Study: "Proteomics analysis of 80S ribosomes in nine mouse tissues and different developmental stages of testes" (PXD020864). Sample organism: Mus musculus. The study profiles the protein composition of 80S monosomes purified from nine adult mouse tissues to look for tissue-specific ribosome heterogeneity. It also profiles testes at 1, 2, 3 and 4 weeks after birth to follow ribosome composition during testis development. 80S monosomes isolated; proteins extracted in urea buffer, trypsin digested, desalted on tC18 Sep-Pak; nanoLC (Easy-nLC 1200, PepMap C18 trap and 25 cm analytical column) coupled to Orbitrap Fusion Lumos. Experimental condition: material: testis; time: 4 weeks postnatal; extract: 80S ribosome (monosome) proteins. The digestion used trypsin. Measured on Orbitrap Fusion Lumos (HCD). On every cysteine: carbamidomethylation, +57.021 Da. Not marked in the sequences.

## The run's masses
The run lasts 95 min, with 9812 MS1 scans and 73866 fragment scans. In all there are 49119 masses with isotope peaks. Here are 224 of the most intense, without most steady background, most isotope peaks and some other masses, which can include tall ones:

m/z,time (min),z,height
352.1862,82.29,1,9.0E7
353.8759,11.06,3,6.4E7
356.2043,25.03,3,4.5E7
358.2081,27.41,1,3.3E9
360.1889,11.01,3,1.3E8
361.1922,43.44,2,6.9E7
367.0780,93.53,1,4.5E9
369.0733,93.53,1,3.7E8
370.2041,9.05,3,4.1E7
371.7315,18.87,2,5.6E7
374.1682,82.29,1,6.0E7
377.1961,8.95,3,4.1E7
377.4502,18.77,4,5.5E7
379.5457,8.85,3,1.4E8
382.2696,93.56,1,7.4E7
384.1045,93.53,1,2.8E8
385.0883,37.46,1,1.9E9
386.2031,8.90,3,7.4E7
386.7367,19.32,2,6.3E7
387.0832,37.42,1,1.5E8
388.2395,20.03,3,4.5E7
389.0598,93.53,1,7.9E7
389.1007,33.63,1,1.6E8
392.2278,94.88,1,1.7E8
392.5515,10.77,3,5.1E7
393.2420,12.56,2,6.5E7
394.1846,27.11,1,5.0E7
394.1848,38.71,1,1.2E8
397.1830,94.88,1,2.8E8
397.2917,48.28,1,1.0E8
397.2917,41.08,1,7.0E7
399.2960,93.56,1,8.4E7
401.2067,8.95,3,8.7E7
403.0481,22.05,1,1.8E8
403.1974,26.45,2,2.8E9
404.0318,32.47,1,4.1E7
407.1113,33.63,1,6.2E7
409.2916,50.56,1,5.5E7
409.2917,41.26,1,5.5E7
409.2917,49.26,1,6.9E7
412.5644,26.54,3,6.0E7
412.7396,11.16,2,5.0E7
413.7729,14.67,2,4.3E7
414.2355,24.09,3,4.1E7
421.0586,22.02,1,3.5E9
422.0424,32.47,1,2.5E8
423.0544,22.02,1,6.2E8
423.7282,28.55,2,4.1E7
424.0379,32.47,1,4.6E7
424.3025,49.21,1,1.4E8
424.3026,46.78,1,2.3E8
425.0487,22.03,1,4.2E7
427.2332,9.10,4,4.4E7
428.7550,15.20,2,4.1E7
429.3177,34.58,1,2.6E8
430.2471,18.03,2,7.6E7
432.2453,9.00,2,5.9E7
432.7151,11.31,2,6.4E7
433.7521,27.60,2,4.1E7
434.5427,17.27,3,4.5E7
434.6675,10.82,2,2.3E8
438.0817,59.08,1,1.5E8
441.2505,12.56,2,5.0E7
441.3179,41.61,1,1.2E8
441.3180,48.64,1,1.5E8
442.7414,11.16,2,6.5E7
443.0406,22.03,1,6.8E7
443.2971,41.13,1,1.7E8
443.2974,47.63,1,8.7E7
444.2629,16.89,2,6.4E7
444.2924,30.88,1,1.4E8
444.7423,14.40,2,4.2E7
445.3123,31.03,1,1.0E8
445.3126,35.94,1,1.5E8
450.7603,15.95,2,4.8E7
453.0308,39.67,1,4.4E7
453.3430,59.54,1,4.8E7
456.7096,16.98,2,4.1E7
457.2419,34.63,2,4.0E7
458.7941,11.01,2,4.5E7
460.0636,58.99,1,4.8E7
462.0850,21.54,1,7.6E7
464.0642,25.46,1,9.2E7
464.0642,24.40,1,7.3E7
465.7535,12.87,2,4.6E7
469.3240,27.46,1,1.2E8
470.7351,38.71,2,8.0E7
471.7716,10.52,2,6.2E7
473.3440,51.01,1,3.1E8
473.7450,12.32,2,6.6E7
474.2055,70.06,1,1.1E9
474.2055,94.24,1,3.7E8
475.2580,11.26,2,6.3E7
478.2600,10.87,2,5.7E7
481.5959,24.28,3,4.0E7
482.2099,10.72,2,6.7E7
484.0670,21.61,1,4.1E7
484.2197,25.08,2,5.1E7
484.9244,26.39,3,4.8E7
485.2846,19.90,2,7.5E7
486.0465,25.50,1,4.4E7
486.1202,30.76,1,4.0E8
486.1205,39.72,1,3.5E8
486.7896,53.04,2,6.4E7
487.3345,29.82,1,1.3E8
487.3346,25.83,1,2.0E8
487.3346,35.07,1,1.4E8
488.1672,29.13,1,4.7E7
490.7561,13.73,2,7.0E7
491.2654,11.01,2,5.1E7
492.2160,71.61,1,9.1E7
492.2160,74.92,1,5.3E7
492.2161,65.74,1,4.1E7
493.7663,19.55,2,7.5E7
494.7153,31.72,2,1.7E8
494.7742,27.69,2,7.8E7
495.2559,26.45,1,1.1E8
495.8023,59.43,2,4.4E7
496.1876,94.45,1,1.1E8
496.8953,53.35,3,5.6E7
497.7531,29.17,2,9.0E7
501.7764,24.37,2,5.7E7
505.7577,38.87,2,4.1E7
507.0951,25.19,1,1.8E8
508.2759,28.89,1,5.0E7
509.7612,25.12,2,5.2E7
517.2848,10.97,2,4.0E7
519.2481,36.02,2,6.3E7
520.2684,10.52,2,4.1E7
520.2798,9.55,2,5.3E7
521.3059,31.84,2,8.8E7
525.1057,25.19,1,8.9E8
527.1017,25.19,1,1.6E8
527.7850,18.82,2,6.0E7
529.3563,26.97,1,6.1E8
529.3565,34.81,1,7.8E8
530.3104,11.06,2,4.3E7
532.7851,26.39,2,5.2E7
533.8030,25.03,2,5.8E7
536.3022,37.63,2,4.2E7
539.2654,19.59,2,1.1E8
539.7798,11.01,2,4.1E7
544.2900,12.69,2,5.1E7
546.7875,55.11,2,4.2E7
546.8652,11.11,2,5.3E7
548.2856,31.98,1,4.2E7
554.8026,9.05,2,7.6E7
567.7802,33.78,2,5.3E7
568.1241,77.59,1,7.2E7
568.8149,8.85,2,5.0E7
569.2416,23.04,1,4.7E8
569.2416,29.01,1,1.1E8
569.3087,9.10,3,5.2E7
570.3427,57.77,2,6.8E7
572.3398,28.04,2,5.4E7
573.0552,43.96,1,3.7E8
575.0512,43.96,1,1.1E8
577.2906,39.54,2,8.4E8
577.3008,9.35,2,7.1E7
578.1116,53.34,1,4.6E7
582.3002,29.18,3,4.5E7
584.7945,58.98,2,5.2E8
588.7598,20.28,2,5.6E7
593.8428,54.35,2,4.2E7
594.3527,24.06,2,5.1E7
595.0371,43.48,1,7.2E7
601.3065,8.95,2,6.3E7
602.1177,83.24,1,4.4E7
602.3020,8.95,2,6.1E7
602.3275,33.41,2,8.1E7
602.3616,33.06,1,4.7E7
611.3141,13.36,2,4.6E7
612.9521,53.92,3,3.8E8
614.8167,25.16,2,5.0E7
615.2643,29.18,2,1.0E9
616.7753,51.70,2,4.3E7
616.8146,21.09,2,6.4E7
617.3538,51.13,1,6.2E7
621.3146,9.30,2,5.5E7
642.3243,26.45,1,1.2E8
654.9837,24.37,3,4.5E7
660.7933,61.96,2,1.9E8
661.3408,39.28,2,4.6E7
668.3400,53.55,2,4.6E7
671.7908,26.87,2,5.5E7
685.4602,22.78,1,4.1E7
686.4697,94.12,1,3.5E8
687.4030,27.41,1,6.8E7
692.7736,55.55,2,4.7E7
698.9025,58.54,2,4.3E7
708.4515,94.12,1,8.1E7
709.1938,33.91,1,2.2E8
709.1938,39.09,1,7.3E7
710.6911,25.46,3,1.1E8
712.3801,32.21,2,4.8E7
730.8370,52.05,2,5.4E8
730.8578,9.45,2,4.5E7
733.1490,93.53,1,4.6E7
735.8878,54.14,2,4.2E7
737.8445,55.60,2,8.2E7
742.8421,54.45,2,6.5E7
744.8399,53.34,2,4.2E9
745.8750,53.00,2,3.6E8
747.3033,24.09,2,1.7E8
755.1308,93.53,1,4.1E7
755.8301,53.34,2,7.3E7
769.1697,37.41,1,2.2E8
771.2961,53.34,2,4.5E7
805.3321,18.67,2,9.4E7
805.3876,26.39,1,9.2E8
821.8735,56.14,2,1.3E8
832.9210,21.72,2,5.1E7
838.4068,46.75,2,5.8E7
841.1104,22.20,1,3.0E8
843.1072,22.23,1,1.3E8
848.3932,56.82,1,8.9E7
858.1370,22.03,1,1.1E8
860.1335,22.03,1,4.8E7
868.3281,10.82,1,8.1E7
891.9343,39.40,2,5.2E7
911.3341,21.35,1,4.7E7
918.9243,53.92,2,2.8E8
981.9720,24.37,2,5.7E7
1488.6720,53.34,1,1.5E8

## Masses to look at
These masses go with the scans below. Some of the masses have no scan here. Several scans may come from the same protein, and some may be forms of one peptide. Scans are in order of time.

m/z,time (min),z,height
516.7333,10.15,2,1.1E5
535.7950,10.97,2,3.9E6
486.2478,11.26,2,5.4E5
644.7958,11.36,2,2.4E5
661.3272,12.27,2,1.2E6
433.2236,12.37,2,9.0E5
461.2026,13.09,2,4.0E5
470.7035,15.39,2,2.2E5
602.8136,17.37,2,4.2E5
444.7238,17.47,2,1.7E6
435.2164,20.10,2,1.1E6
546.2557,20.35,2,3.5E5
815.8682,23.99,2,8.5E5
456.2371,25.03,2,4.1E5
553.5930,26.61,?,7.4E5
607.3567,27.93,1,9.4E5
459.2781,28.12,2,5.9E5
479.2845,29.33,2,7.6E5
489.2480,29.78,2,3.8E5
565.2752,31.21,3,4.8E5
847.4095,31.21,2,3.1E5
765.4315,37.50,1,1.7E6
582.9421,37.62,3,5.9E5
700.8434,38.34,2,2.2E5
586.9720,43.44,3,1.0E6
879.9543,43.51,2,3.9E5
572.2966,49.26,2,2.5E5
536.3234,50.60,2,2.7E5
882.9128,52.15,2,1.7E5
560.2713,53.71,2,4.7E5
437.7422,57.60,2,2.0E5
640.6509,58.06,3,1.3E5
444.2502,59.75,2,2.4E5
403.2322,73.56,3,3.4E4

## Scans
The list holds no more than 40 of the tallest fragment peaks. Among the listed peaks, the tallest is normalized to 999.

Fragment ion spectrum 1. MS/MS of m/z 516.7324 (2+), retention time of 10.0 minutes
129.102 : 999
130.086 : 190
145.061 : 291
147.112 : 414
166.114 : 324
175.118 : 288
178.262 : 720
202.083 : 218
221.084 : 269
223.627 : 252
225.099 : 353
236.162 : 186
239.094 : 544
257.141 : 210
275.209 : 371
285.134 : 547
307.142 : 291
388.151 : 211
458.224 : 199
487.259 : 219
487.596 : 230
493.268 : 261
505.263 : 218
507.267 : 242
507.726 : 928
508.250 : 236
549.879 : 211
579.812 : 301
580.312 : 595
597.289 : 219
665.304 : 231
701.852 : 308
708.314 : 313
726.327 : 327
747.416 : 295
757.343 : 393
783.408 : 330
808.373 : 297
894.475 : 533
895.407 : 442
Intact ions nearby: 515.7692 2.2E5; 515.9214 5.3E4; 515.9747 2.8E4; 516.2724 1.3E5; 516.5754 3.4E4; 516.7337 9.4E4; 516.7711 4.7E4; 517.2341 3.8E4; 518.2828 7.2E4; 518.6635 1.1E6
Peptide call: HSMLQECK (0.99)
Protein: Synaptonemal complex central element protein 1 (Syce1, Q9D495)
Annotated peaks: y1-18 at 129.102 | y1-17 at 130.086 | y1 at 147.112 | b2 at 225.099 | y2 at 307.142 | precursor-18^2+ at 507.726 | b5 at 597.289 | b6-18 at 708.314 | b6 at 726.327 | y6 at 808.373 | y7 at 895.407

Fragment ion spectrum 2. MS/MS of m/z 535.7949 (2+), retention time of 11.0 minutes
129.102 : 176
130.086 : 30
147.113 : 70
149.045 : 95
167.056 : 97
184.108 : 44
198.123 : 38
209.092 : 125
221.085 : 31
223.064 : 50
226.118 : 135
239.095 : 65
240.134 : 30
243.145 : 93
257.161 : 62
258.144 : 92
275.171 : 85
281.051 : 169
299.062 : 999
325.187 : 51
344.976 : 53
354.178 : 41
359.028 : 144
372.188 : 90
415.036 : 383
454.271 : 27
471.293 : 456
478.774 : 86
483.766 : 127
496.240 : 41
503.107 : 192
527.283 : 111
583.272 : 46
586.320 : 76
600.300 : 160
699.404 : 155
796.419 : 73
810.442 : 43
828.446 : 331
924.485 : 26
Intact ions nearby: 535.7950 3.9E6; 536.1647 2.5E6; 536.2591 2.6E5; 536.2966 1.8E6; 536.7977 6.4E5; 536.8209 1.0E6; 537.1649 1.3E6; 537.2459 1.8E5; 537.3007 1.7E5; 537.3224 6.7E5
Peptide call: NTPMRPLNK (0.90)
Protein: Isoform 2 of Microtubule-associated serine/threonine-protein kinase 4 (Mast4, Q811L6-2)
Annotated peaks: y1-18 at 129.102 | y1-17 at 130.086 | y1 at 147.113 | y2-18 at 243.145 | y4-17 at 454.271 | y4 at 471.293 | y8^2+ at 478.774 | precursor-17^2+ at 527.283 | b5-17 at 583.272 | b5 at 600.300 | b7 at 810.442 | b8 at 924.485

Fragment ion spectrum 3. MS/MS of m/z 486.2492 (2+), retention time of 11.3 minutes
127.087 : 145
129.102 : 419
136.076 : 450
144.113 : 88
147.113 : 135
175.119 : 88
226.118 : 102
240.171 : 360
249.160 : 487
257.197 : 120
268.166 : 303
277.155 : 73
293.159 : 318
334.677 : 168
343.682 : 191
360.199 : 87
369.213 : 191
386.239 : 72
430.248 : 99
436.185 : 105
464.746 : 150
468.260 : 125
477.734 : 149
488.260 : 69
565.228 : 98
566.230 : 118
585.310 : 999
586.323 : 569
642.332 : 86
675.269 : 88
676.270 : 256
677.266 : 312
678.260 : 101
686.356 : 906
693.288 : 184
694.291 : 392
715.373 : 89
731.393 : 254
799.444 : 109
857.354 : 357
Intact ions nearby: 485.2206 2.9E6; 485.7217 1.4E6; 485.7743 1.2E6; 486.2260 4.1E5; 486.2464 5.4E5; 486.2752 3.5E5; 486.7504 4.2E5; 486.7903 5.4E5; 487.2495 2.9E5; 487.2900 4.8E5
Peptide call: AGQEPSVGAR (0.90)
Protein: FLYWCH-type zinc finger-containing protein 1 (Flywch1, Q8CI03)
Annotated peaks: y1 at 175.119 | precursor-17^2+ at 477.734 | y6 at 586.323 | y7 at 715.373
Another precursor seems to contribute: LYQECEK (2+), giving y1 at 147.113 | b2 at 277.155 | y3 at 436.185 | y4 at 565.228 | y5 at 693.288 | b5 at 694.291

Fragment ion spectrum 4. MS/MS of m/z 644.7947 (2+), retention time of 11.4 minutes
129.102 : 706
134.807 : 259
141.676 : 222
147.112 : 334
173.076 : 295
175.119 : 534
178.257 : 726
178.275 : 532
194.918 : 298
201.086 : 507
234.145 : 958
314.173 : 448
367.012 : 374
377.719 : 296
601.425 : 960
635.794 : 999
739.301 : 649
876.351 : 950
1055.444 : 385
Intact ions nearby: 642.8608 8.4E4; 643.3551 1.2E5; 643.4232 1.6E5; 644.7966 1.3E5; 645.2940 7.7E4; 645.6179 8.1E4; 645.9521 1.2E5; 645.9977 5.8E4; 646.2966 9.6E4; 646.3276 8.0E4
Peptide call: EALVHCETDSK (0.99)
Protein: Tetratricopeptide repeat protein 21B (Ttc21b, Q0HA38)
Annotated peaks: y1-18 at 129.102 | y1 at 147.112 | b2 at 201.086 | y2 at 234.145 | b3 at 314.173 | precursor-18^2+ at 635.794 | y6 at 739.301 | y7 at 876.351 | b9 at 1055.444

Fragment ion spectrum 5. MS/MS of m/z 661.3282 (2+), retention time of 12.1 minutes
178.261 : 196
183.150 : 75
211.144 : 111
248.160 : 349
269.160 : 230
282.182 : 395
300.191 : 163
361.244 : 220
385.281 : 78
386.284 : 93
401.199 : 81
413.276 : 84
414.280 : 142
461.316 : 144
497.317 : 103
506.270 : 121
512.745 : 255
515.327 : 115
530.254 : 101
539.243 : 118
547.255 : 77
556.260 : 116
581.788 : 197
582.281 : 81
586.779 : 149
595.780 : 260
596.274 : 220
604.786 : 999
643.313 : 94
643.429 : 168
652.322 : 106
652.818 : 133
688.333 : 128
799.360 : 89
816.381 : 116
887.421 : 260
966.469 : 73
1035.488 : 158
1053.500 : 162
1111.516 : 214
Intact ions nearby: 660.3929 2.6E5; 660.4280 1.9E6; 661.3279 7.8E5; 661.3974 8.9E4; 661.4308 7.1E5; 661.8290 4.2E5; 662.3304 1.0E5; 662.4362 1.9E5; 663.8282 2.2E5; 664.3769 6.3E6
Peptide call: IPSHAQASSSSHI (0.99)
Protein: MAGE family member B6B1 (Mageb6b2, A2AHM1)
Annotated peaks: a2 at 183.150 | b2 at 211.144 | y2 at 269.160 | b5 at 506.270 | y10^2+ at 512.745 | y5 at 530.254 | y11-18^2+ at 547.255 | y11^2+ at 556.260 | b12-18^2+ at 586.779 | b12^2+ at 595.780 | y12-17^2+ at 596.274 | y12^2+ at 604.786 | precursor-18^2+ at 652.322 | precursor-17^2+ at 652.818 | y7 at 688.333 | y8-17 at 799.360 | y8 at 816.381 | y9 at 887.421 | b10 at 966.469 | b11-18 at 1035.488 | b11 at 1053.500 | y11 at 1111.516

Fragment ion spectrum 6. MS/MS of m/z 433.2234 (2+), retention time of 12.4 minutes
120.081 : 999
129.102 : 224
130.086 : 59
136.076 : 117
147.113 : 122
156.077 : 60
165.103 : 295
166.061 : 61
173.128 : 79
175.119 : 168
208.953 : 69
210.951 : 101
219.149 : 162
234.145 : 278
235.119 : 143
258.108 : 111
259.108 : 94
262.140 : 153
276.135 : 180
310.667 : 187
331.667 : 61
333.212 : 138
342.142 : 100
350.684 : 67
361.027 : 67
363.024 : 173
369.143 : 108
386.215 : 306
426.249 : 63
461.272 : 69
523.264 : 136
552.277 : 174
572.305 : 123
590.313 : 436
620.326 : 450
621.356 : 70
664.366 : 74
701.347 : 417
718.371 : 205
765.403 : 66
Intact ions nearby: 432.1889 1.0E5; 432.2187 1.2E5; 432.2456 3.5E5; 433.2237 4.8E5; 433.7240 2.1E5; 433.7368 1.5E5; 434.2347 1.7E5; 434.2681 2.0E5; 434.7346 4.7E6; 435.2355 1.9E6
Peptide call: FQEQVSK (0.99)
Protein: Piwi-like protein 1 (Piwil1, Q9JMB7)
Annotated peaks: immonium F at 120.081 | y1-18 at 129.102 | y1-17 at 130.086 | y1 at 147.113 | y2 at 234.145 | int. QE at 258.108 | b2-17 at 259.108 | b2 at 276.135 | y3 at 333.212 | y6-18^2+ at 350.684 | y4 at 461.272 | y5-18 at 572.305 | y5 at 590.313 | y6-17 at 701.347 | y6 at 718.371

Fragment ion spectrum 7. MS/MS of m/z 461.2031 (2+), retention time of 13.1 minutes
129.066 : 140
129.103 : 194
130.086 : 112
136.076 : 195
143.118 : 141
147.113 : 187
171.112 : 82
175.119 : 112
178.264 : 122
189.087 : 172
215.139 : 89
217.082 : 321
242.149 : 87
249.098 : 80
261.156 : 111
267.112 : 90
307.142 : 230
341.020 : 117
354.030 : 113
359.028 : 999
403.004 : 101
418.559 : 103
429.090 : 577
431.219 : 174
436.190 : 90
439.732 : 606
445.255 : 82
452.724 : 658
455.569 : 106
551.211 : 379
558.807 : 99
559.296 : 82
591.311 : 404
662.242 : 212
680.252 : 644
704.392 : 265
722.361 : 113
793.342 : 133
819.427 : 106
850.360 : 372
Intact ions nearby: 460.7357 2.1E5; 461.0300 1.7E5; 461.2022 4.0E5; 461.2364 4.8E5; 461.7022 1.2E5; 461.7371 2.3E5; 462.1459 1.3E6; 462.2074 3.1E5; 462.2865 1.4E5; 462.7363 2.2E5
Peptide call: AGLEDECK (0.99)
Protein: Transport and Golgi organization protein 1 homolog (Mia3, Q8BI84)
Annotated peaks: b2 at 129.066 | y1-18 at 129.103 | y1-17 at 130.086 | y1 at 147.113 | b3 at 242.149 | y2 at 307.142 | y3 at 436.190 | y4 at 551.211 | y5-18 at 662.242 | y5 at 680.252 | y6 at 793.342 | y7 at 850.360

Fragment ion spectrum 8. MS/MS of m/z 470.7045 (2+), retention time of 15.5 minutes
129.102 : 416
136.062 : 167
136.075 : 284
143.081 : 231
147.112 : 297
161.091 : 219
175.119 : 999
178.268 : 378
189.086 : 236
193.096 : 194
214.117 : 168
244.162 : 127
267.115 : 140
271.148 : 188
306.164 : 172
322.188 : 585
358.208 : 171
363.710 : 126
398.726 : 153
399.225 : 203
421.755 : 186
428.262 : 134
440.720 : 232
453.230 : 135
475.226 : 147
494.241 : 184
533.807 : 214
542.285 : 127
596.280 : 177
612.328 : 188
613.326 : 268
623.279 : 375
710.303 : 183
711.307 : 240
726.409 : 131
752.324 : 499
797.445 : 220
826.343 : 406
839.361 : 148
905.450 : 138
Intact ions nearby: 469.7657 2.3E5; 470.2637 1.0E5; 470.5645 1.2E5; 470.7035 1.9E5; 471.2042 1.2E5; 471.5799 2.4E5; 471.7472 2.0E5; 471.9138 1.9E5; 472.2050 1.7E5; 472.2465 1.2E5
Peptide call: TSEEGDFR (0.99)
Protein: Junctional adhesion molecule C (Jam3, Q9D8B7)
Annotated peaks: a2 at 161.091 | y1 at 175.119 | b2 at 189.086 | y2 at 322.188 | y4 at 494.241 | y5 at 623.279 | y6 at 752.324 | y7 at 839.361

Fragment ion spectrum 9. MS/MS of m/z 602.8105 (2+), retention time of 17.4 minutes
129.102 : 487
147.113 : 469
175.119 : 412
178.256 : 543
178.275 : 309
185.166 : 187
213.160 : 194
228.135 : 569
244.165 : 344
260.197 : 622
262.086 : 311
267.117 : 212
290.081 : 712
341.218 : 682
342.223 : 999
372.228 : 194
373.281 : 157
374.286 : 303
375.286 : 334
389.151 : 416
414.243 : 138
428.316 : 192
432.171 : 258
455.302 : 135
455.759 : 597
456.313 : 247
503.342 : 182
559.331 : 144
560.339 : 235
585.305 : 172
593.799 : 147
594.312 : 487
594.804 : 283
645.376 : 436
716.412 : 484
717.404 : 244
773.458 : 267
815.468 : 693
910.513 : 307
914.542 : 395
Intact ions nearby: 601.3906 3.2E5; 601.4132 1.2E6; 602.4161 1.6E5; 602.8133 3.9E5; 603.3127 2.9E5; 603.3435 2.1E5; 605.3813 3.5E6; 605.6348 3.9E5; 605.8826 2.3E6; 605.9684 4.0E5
Peptide call: CEVVALNDRK selected as M+1 (0.99)
Protein: Junctional adhesion molecule C (Jam3, Q9D8B7)
Annotated peaks: y1-18 at 129.102 | y1 at 147.113 | a2 at 262.086 | b2 at 290.081 | b3 at 389.151 | precursor-17^2+ at 593.799 | y5 at 645.376 | y6 at 716.412 | y7 at 815.468 | y8 at 914.542

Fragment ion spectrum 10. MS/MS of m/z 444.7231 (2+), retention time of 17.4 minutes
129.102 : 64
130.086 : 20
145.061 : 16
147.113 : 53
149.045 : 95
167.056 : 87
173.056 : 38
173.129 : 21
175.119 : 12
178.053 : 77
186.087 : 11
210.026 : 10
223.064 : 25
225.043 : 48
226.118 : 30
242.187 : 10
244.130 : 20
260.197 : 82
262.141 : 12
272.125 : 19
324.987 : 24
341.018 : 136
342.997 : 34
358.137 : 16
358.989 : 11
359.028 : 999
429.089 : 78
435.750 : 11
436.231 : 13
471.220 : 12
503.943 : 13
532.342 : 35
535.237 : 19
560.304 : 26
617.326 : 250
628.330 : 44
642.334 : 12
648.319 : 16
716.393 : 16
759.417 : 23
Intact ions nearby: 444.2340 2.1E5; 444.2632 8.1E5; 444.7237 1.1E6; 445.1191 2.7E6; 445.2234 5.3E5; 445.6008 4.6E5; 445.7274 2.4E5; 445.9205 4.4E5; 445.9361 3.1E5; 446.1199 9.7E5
Peptide call: DGVGDGQLK (0.99)
Protein: Piwi-like protein 1 (Piwil1, Q9JMB7)
Annotated peaks: y1-18 at 129.102 | y1-17 at 130.086 | a2 at 145.061 | y1 at 147.113 | b2 at 173.056 | y2-18 at 242.187 | a3 at 244.130 | y2 at 260.197 | b3 at 272.125 | int. GDGQ at 358.137 | y5 at 560.304 | y6 at 617.326 | y7 at 716.393

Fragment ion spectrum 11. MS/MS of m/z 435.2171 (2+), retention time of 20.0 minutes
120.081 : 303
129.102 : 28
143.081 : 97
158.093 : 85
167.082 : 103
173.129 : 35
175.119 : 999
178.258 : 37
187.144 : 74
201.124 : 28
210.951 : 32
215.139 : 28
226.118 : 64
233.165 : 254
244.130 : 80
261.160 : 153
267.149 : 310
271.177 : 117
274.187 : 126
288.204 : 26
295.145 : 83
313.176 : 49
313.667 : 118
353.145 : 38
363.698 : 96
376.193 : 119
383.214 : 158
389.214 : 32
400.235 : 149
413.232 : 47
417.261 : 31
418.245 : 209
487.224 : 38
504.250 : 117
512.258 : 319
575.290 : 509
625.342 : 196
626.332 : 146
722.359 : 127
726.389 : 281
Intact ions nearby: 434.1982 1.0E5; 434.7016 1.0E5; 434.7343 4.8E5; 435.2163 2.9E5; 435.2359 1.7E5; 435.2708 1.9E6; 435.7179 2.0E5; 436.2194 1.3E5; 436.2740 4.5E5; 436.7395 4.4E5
Peptide call: FFAQSGGR (0.99)
Protein: Piwi-like protein 1 (Piwil1, Q9JMB7)
Annotated peaks: immonium F at 120.081 | y1-17 at 158.093 | y1 at 175.119 | a2 at 267.149 | b2 at 295.145 | y4 at 376.193 | y5-17 at 487.224 | y5 at 504.250 | y6 at 575.290 | y7 at 722.359

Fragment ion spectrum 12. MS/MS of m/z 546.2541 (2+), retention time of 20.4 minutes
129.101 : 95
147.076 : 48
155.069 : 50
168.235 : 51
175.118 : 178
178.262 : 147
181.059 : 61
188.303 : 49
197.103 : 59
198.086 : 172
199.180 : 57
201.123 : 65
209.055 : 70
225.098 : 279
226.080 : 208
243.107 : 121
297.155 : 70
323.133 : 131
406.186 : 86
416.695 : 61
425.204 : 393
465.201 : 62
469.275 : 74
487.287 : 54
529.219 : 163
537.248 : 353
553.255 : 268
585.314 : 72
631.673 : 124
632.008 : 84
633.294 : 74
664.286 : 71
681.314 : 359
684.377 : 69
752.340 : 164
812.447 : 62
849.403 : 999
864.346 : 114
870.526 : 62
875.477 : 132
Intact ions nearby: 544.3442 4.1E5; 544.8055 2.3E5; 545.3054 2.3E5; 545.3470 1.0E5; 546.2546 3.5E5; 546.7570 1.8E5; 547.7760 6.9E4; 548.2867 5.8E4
Peptide call: QNPAQFCAR (0.99)
Protein: Reticulophagy regulator 2 (Retreg2, Q6NS82)
Annotated peaks: y1 at 175.118 | b2-18 at 225.098 | b2-17 at 226.080 | b2 at 243.107 | int. PAQ at 297.155 | b3-17 at 323.133 | y3 at 406.186 | y7-17^2+ at 416.695 | y7^2+ at 425.204 | precursor-18^2+ at 537.248 | y4 at 553.255 | y5-17 at 664.286 | y5 at 681.314 | y6 at 752.340 | y7 at 849.403

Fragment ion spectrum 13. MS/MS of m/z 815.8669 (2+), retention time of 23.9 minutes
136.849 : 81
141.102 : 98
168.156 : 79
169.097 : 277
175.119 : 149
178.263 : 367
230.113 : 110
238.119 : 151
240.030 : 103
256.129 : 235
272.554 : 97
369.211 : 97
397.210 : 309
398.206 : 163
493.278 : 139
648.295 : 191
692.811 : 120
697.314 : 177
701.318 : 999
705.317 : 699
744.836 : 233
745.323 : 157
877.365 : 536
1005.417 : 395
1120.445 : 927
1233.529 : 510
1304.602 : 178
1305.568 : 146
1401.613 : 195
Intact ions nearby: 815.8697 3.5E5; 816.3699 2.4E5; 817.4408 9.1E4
Peptide call: AASPALDQGDGPSSSDR (0.99)
Protein: MAGE family member B6B1 (Mageb6b2, A2AHM1)
Annotated peaks: int. PA-28 at 141.102 | int. PA at 169.097 | y1 at 175.119 | b3 at 230.113 | int. ASP-18 at 238.119 | int. ASP at 256.129 | int. SPAL at 369.211 | int. PALD at 397.210 | b5 at 398.206 | b6-18 at 493.278 | y6 at 648.295 | y14-17^2+ at 692.811 | y14^2+ at 701.318 | y7 at 705.317 | y15^2+ at 744.836 | y9 at 877.365 | y10 at 1005.417 | y11 at 1120.445 | y12 at 1233.529 | y14 at 1401.613

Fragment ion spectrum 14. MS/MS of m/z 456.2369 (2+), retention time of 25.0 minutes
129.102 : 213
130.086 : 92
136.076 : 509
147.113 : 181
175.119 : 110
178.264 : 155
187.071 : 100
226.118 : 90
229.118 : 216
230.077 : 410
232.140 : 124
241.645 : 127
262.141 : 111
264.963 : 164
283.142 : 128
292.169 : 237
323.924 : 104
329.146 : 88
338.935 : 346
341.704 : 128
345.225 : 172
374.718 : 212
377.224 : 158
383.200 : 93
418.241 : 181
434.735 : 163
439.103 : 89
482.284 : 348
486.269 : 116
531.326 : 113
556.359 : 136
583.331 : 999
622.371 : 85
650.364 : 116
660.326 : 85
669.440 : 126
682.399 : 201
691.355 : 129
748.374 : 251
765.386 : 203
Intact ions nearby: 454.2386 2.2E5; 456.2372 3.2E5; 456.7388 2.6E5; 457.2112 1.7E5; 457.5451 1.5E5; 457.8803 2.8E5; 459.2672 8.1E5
Peptide call: (+43.01)-DAVTHIGR (0.90)
Protein: Eukaryotic translation initiation factor 4E (Eif4e, P63073)
Annotated peaks: y1 at 175.119 | b2 at 230.077 | y2 at 232.140 | y4^2+ at 241.645 | y5^2+ at 292.169 | b3 at 329.146 | y6^2+ at 341.704 | y3 at 345.225 | y7^2+ at 377.224 | y4 at 482.284 | y5 at 583.331 | y6 at 682.399

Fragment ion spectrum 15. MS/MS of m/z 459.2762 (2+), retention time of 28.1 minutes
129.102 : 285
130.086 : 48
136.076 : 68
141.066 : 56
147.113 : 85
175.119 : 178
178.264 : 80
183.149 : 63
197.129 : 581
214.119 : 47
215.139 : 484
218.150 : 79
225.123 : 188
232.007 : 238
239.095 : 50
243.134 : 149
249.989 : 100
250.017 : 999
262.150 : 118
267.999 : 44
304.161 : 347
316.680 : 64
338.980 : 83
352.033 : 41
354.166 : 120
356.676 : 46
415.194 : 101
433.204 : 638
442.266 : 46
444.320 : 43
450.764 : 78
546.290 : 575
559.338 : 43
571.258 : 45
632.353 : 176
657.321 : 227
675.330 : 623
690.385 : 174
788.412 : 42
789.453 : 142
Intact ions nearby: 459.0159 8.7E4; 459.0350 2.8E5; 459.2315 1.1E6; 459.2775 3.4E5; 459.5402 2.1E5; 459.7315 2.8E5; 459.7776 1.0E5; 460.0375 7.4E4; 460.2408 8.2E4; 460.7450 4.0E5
Peptide call: KVMDILAK (0.90)
Protein: MAGE family member B6B1 (Mageb6b2, A2AHM1)
Annotated peaks: y1-18 at 129.102 | y1-17 at 130.086 | y1 at 147.113 | y2 at 218.150 | y4 at 444.320 | precursor-17^2+ at 450.764 | y6 at 690.385 | y7 at 789.453

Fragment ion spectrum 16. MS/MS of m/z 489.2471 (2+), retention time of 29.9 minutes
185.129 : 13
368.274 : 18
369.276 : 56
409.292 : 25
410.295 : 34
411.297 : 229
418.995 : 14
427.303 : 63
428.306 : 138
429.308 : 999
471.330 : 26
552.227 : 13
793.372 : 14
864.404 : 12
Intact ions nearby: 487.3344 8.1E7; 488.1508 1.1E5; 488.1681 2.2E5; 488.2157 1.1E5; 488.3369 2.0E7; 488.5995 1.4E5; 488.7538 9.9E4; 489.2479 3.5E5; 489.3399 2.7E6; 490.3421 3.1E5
Peptide call: IALQMNCK (0.90)
Protein: Piwi-like protein 1 (Piwil1, Q9JMB7)
Annotated peaks: b2 at 185.129 | y4 at 552.227 | y6 at 793.372 | y7 at 864.404

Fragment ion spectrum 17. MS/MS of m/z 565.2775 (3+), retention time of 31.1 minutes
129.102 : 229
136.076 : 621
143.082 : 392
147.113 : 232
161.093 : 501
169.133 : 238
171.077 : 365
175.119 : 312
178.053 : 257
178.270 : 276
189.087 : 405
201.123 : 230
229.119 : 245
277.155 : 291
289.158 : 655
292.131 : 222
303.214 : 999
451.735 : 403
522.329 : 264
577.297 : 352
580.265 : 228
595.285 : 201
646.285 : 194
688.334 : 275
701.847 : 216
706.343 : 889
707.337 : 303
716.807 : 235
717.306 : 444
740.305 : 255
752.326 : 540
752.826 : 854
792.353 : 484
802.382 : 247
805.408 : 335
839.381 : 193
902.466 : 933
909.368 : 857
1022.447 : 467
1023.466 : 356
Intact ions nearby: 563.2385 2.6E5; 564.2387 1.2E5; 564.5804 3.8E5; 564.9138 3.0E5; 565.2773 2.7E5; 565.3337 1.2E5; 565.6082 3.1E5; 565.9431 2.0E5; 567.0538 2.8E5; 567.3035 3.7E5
Peptide call: YQKDEQPVEGEMLK (0.90)
Protein: MAGE family member B6B1 (Mageb6b2, A2AHM1)
Annotated peaks: y1-18 at 129.102 | immonium Y at 136.076 | y1 at 147.113 | y5^2+ at 289.158 | b2 at 292.131 | y8^2+ at 451.735 | y5 at 577.297 | b5-18 at 646.285 | y6-18 at 688.334 | y12^2+ at 701.847 | y6 at 706.343 | b6 at 792.353 | y7 at 805.408 | y8 at 902.466

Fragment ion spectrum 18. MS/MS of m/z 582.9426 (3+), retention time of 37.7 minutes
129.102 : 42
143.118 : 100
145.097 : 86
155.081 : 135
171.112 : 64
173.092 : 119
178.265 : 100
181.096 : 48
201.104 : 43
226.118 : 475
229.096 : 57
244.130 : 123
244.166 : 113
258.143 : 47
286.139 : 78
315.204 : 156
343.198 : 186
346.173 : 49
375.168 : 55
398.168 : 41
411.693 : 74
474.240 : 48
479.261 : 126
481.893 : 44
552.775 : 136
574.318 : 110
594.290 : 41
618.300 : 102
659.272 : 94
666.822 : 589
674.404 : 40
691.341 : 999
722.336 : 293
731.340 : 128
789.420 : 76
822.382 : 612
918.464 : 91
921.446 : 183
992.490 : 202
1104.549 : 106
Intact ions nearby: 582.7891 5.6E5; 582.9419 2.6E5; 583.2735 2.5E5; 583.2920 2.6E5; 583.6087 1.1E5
Peptide call: DGIEPMWEDEKNKR (0.99)
Protein: Eukaryotic translation initiation factor 4E (Eif4e, P63073)
Annotated peaks: a3 at 258.143 | b3 at 286.139 | y8^2+ at 552.775 | y9^2+ at 618.300 | y10^2+ at 666.822 | y5 at 674.404 | y11-18^2+ at 722.336 | y11^2+ at 731.340 | y6 at 789.420 | y7 at 918.464 | y8 at 1104.549
Another precursor seems to contribute: ATAVMPDGQFK (2+), giving b2 at 173.092 | b3 at 244.130 | b4 at 343.198 | b5 at 474.240 | y4 at 479.261 | y5 at 594.290 | y6 at 691.341 | y7 at 822.382 | y8 at 921.446 | y9 at 992.490

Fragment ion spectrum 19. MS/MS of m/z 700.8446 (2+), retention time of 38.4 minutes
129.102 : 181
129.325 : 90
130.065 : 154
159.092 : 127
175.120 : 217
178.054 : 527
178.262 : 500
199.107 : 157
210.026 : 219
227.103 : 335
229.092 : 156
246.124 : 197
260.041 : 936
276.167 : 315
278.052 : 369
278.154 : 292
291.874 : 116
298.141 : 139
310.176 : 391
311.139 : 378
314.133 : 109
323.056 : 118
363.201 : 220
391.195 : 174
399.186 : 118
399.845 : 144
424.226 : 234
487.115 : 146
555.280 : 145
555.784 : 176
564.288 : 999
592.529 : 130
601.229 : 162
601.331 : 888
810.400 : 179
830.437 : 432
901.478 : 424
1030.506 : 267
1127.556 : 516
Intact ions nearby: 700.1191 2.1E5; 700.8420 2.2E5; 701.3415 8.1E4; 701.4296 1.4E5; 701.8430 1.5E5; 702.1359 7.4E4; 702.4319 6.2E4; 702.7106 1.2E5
Peptide call: WSPEATQPVETR (0.99)
Protein: Insulin-like 3 (Insl3, O09107)
Annotated peaks: immonium W at 159.092 | y1 at 175.120 | int. PE-28 at 199.107 | int. PE at 227.103 | a2 at 246.124 | y2 at 276.167 | int. PEA at 298.141 | int. SPE at 314.133 | int. PEAT at 399.186 | y10-18^2+ at 555.280 | y10-17^2+ at 555.784 | y10^2+ at 564.288 | y5 at 601.331 | y7 at 830.437 | y8 at 901.478 | y9 at 1030.506 | y10 at 1127.556

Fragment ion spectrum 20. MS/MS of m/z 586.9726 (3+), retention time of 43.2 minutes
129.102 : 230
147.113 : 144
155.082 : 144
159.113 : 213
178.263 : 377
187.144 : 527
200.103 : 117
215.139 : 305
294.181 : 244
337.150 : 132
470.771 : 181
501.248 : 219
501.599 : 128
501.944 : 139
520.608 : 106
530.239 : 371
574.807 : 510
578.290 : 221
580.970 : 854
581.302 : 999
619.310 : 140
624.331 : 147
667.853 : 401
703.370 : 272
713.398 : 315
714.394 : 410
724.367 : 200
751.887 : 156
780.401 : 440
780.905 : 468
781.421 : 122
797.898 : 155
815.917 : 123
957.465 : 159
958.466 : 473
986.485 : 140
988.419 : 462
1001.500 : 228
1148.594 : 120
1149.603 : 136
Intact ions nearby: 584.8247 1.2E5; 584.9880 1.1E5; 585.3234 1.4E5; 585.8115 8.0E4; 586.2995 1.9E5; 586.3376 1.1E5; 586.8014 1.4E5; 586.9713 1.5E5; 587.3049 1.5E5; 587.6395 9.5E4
Peptide call: QAGPASVPLRTEEEFK (0.99)
Protein: Protein disulfide-isomerase A3 (Pdia3, P27773)
Annotated peaks: y1-18 at 129.102 | y1 at 147.113 | int. GP at 155.082 | b2 at 200.103 | y2 at 294.181 | b4-17 at 337.150 | y13^3+ at 501.599 | y14^3+ at 520.608 | y9^2+ at 574.807 | precursor-18^3+ at 580.970 | precursor-17^3+ at 581.302 | y10^2+ at 624.331 | y11^2+ at 667.853 | y12^2+ at 703.370 | b14-18^2+ at 724.367 | y13^2+ at 751.887 | y14^2+ at 780.401 | y14^2+ iso1 at 780.905 | b15-18^2+ at 797.898 | y15^2+ at 815.917 | y9 at 1148.594 | y9 iso1 at 1149.603

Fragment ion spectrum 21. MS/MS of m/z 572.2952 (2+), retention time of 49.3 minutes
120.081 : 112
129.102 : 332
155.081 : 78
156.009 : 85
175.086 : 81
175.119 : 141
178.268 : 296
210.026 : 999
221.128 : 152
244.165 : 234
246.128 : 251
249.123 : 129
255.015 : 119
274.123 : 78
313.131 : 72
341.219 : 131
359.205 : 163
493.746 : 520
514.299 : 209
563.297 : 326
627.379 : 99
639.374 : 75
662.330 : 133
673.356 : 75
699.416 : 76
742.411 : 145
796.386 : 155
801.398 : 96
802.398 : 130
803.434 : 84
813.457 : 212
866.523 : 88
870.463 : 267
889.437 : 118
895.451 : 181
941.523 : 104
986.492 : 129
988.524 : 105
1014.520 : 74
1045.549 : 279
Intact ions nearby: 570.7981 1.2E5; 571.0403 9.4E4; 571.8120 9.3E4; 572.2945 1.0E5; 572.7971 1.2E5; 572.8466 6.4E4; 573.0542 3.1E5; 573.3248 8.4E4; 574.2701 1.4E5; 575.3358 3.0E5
Peptide call: CLQDLPLER (0.99)
Protein: Disintegrin and metalloproteinase domain-containing protein 5 (Adam5, Q3TTE0)
Annotated peaks: y1 at 175.119 | a2 at 246.128 | b2 at 274.123 | y4 at 514.299 | precursor-18^2+ at 563.297 | y5 at 627.379 | y6 at 742.411 | y7 at 870.463

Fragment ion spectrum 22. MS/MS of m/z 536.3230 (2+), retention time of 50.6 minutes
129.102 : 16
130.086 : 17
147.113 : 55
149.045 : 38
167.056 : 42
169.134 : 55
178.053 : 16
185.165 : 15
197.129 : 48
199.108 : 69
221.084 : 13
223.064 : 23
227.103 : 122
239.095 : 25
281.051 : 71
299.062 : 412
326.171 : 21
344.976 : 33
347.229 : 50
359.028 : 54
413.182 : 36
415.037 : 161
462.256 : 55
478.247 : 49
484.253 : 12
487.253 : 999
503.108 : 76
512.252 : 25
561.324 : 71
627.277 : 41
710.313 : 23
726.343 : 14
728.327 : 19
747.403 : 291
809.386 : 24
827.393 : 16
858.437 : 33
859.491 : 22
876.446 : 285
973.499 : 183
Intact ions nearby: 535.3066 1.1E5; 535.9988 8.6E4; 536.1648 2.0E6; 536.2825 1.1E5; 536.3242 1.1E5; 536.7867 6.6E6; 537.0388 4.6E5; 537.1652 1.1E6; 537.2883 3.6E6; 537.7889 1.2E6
Peptide call: LVQLGVDLSK (0.90)
Protein: Transcription termination factor 3, mitochondrial (Mterf3, Q8R3J4)
Annotated peaks: y1-18 at 129.102 | y1-17 at 130.086 | y1 at 147.113 | a2 at 185.165 | y3 at 347.229 | y4 at 462.256 | y5 at 561.324 | y8 at 859.491
Another precursor seems to contribute: VPEWVDTVK (2+), giving b2 at 197.129 | b3 at 326.171 | b4 at 512.252 | b6 at 726.343 | y6 at 747.403 | b7 at 827.393 | y7 at 876.446 | y8 at 973.499

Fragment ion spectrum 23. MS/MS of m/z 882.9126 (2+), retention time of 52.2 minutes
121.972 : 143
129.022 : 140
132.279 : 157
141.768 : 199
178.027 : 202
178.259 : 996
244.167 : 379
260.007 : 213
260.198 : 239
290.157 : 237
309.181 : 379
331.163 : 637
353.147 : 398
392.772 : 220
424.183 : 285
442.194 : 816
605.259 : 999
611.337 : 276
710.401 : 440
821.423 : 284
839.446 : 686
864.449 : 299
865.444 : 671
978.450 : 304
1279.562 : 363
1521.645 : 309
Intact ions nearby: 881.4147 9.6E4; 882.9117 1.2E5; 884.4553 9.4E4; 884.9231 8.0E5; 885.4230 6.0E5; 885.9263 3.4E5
Peptide call: TYRVDDIDWDQNPK (0.60) / other (0.40)
Protein: Piwi-like protein 1 (Piwil1, Q9JMB7), if the peptide is right
Annotated peaks: y2 at 244.167 | b8 at 978.450 | b10 at 1279.562 | b12 at 1521.645

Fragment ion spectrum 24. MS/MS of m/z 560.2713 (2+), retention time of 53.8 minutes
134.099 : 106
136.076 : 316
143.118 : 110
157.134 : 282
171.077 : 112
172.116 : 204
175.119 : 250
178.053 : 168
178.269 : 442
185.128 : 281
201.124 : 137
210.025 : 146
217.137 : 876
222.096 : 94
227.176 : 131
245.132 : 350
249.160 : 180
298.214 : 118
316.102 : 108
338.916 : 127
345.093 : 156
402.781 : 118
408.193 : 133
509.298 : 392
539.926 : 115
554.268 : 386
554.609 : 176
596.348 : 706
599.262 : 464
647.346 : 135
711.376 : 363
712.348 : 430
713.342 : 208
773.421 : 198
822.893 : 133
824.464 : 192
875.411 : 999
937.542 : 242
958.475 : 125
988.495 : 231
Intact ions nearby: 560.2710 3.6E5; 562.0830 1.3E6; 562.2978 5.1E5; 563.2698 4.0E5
Peptide call: MLYITCYR (0.99)
Protein: Tetratricopeptide repeat protein 21B (Ttc21b, Q0HA38)
Annotated peaks: immonium Y at 136.076 | y1 at 175.119 | a2 at 217.137 | b2 at 245.132 | b3 at 408.193 | y4 at 599.262 | y5 at 712.348 | y6 at 875.411 | y7 at 988.495

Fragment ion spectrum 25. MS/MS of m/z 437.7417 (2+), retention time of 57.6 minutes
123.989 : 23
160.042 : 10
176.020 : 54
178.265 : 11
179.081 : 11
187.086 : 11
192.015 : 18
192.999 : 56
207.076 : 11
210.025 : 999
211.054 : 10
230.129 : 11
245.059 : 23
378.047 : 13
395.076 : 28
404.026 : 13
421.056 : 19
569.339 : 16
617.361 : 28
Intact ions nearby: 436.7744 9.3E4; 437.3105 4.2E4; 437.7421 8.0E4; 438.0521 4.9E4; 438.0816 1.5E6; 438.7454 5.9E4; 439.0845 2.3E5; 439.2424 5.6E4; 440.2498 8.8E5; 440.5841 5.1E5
Peptide call: AWLDITR (0.60) / other (0.40)
Protein: Tetratricopeptide repeat protein 21B (Ttc21b, Q0HA38), if the peptide is right
Annotated peaks: a2 at 230.129 | y5 at 617.361

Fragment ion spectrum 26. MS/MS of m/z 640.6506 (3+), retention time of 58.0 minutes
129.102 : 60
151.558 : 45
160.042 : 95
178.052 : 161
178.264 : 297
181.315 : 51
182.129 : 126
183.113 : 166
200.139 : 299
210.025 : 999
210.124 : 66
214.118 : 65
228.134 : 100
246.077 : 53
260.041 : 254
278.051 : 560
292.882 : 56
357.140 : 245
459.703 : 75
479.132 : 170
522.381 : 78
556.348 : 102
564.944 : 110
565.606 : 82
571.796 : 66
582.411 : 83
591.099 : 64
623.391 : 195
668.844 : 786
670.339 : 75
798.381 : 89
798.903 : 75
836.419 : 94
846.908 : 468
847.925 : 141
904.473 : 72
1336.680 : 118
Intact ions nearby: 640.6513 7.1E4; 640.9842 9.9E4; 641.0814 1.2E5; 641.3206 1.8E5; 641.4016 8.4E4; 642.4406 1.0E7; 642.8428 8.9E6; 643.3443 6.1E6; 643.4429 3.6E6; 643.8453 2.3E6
Peptide call: QVPGSDPPTHEFLWGPR (0.90)
Protein: MAGE family member B6B1 (Mageb6b2, A2AHM1)
Annotated peaks: a2 at 200.139 | b2-18 at 210.124 | b2 at 228.134 | int. PGSD at 357.140 | y15^3+ at 564.944 | y9^2+ at 571.796 | y11^2+ at 668.844 | y14^2+ at 798.381 | y15^2+ at 846.908 | y7 at 904.473 | y11 at 1336.680

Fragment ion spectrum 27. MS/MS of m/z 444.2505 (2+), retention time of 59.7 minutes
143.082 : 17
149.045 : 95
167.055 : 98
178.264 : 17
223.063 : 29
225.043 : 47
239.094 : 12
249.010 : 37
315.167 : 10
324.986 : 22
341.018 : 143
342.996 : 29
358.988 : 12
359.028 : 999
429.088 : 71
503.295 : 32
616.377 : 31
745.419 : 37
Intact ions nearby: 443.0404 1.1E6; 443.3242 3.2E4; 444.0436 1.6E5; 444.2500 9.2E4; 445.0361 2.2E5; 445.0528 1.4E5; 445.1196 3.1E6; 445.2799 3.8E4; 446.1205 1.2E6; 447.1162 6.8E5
Peptide call: AAELTVQR (0.90)
Protein: Uncharacterized protein (9230104M06Rik, Q8BM93)
Annotated peaks: b2 at 143.082 | y4 at 503.295 | y5 at 616.377 | y6 at 745.419

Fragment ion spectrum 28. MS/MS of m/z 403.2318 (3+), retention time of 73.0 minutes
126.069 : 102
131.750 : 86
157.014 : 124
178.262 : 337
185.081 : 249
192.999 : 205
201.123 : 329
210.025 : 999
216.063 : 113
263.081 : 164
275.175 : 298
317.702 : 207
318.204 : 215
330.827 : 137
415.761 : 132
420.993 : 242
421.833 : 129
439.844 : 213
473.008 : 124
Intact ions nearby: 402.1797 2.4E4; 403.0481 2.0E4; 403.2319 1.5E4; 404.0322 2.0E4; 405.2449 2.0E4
Peptide call: no peptide assigned

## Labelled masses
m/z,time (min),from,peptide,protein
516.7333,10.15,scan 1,HSMLQECK,Syce1
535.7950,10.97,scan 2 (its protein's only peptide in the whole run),NTPMRPLNK,Mast4 (rests on one peptide)
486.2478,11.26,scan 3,AGQEPSVGAR,Flywch1
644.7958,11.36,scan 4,EALVHCETDSK,Ttc21b
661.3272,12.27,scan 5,IPSHAQASSSSHI,Mageb6b2
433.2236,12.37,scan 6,FQEQVSK,Piwil1
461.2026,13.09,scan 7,AGLEDECK,Mia3
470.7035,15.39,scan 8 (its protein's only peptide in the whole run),TSEEGDFR,Jam3 (rests on one peptide)
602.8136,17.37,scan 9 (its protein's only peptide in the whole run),CEVVALNDRK selected as M+1,Jam3 (rests on one peptide)
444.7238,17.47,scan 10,DGVGDGQLK,Piwil1
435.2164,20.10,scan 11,FFAQSGGR,Piwil1
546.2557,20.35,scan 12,QNPAQFCAR,Retreg2
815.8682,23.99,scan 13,AASPALDQGDGPSSSDR,Mageb6b2
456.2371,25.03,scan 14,(+43.01)-DAVTHIGR,Eif4e
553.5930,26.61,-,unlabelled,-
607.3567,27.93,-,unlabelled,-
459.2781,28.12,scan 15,KVMDILAK,Mageb6b2
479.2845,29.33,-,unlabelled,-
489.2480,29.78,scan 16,IALQMNCK,Piwil1
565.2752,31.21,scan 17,YQKDEQPVEGEMLK,Mageb6b2
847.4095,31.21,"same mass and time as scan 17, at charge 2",YQKDEQPVEGEMLK,Mageb6b2
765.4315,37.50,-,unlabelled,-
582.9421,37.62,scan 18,DGIEPMWEDEKNKR,Eif4e
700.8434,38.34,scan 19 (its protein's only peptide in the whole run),WSPEATQPVETR,Insl3 (rests on one peptide)
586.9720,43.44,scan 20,QAGPASVPLRTEEEFK,Pdia3
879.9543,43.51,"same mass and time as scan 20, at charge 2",QAGPASVPLRTEEEFK,Pdia3
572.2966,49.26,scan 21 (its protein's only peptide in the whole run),CLQDLPLER,Adam5 (rests on one peptide)
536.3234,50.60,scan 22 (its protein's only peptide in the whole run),LVQLGVDLSK,Mterf3 (rests on one peptide)
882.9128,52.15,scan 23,TYRVDDIDWDQNPK (uncertain),"Piwil1, if the peptide is right"
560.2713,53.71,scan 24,MLYITCYR,Ttc21b
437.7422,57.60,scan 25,AWLDITR (uncertain),"Ttc21b, if the peptide is right"
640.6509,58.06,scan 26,QVPGSDPPTHEFLWGPR,Mageb6b2
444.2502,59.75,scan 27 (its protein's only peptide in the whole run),AAELTVQR,Uncharacterized protein (Q8BM93) (rests on one peptide)
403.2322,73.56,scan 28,unlabelled,-

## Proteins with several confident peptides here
- Scans 4 and 24: 2 peptides of Tetratricopeptide repeat protein 21B (Ttc21b, Q0HA38). These scans cover residues 705-712 and 908-918 of its 1315 residues. Scan 25 may belong here too.
- Scans 5, 13, 15, 17 and 26: 5 peptides of MAGE family member B6B1 (Mageb6b2, A2AHM1). These scans cover residues 38-54, 126-139, 262-278, 287-294 and 332-344 of its 344 residues.
- Scans 6, 10, 11 and 16: 4 peptides of Piwi-like protein 1 (Piwil1, Q9JMB7). These scans cover residues 296-302, 605-612, 703-711 and 749-756 of its 862 residues. Scan 23 may belong here too.
- Scans 8 and 9: 2 peptides of Junctional adhesion molecule C (Jam3, Q9D8B7). These scans cover residues 115-124 and 296-303 of its 310 residues.
- Scans 14 and 18: 2 peptides of Eukaryotic translation initiation factor 4E (Eif4e, P63073). These scans cover residues 96-109 and 174-181 of its 217 residues.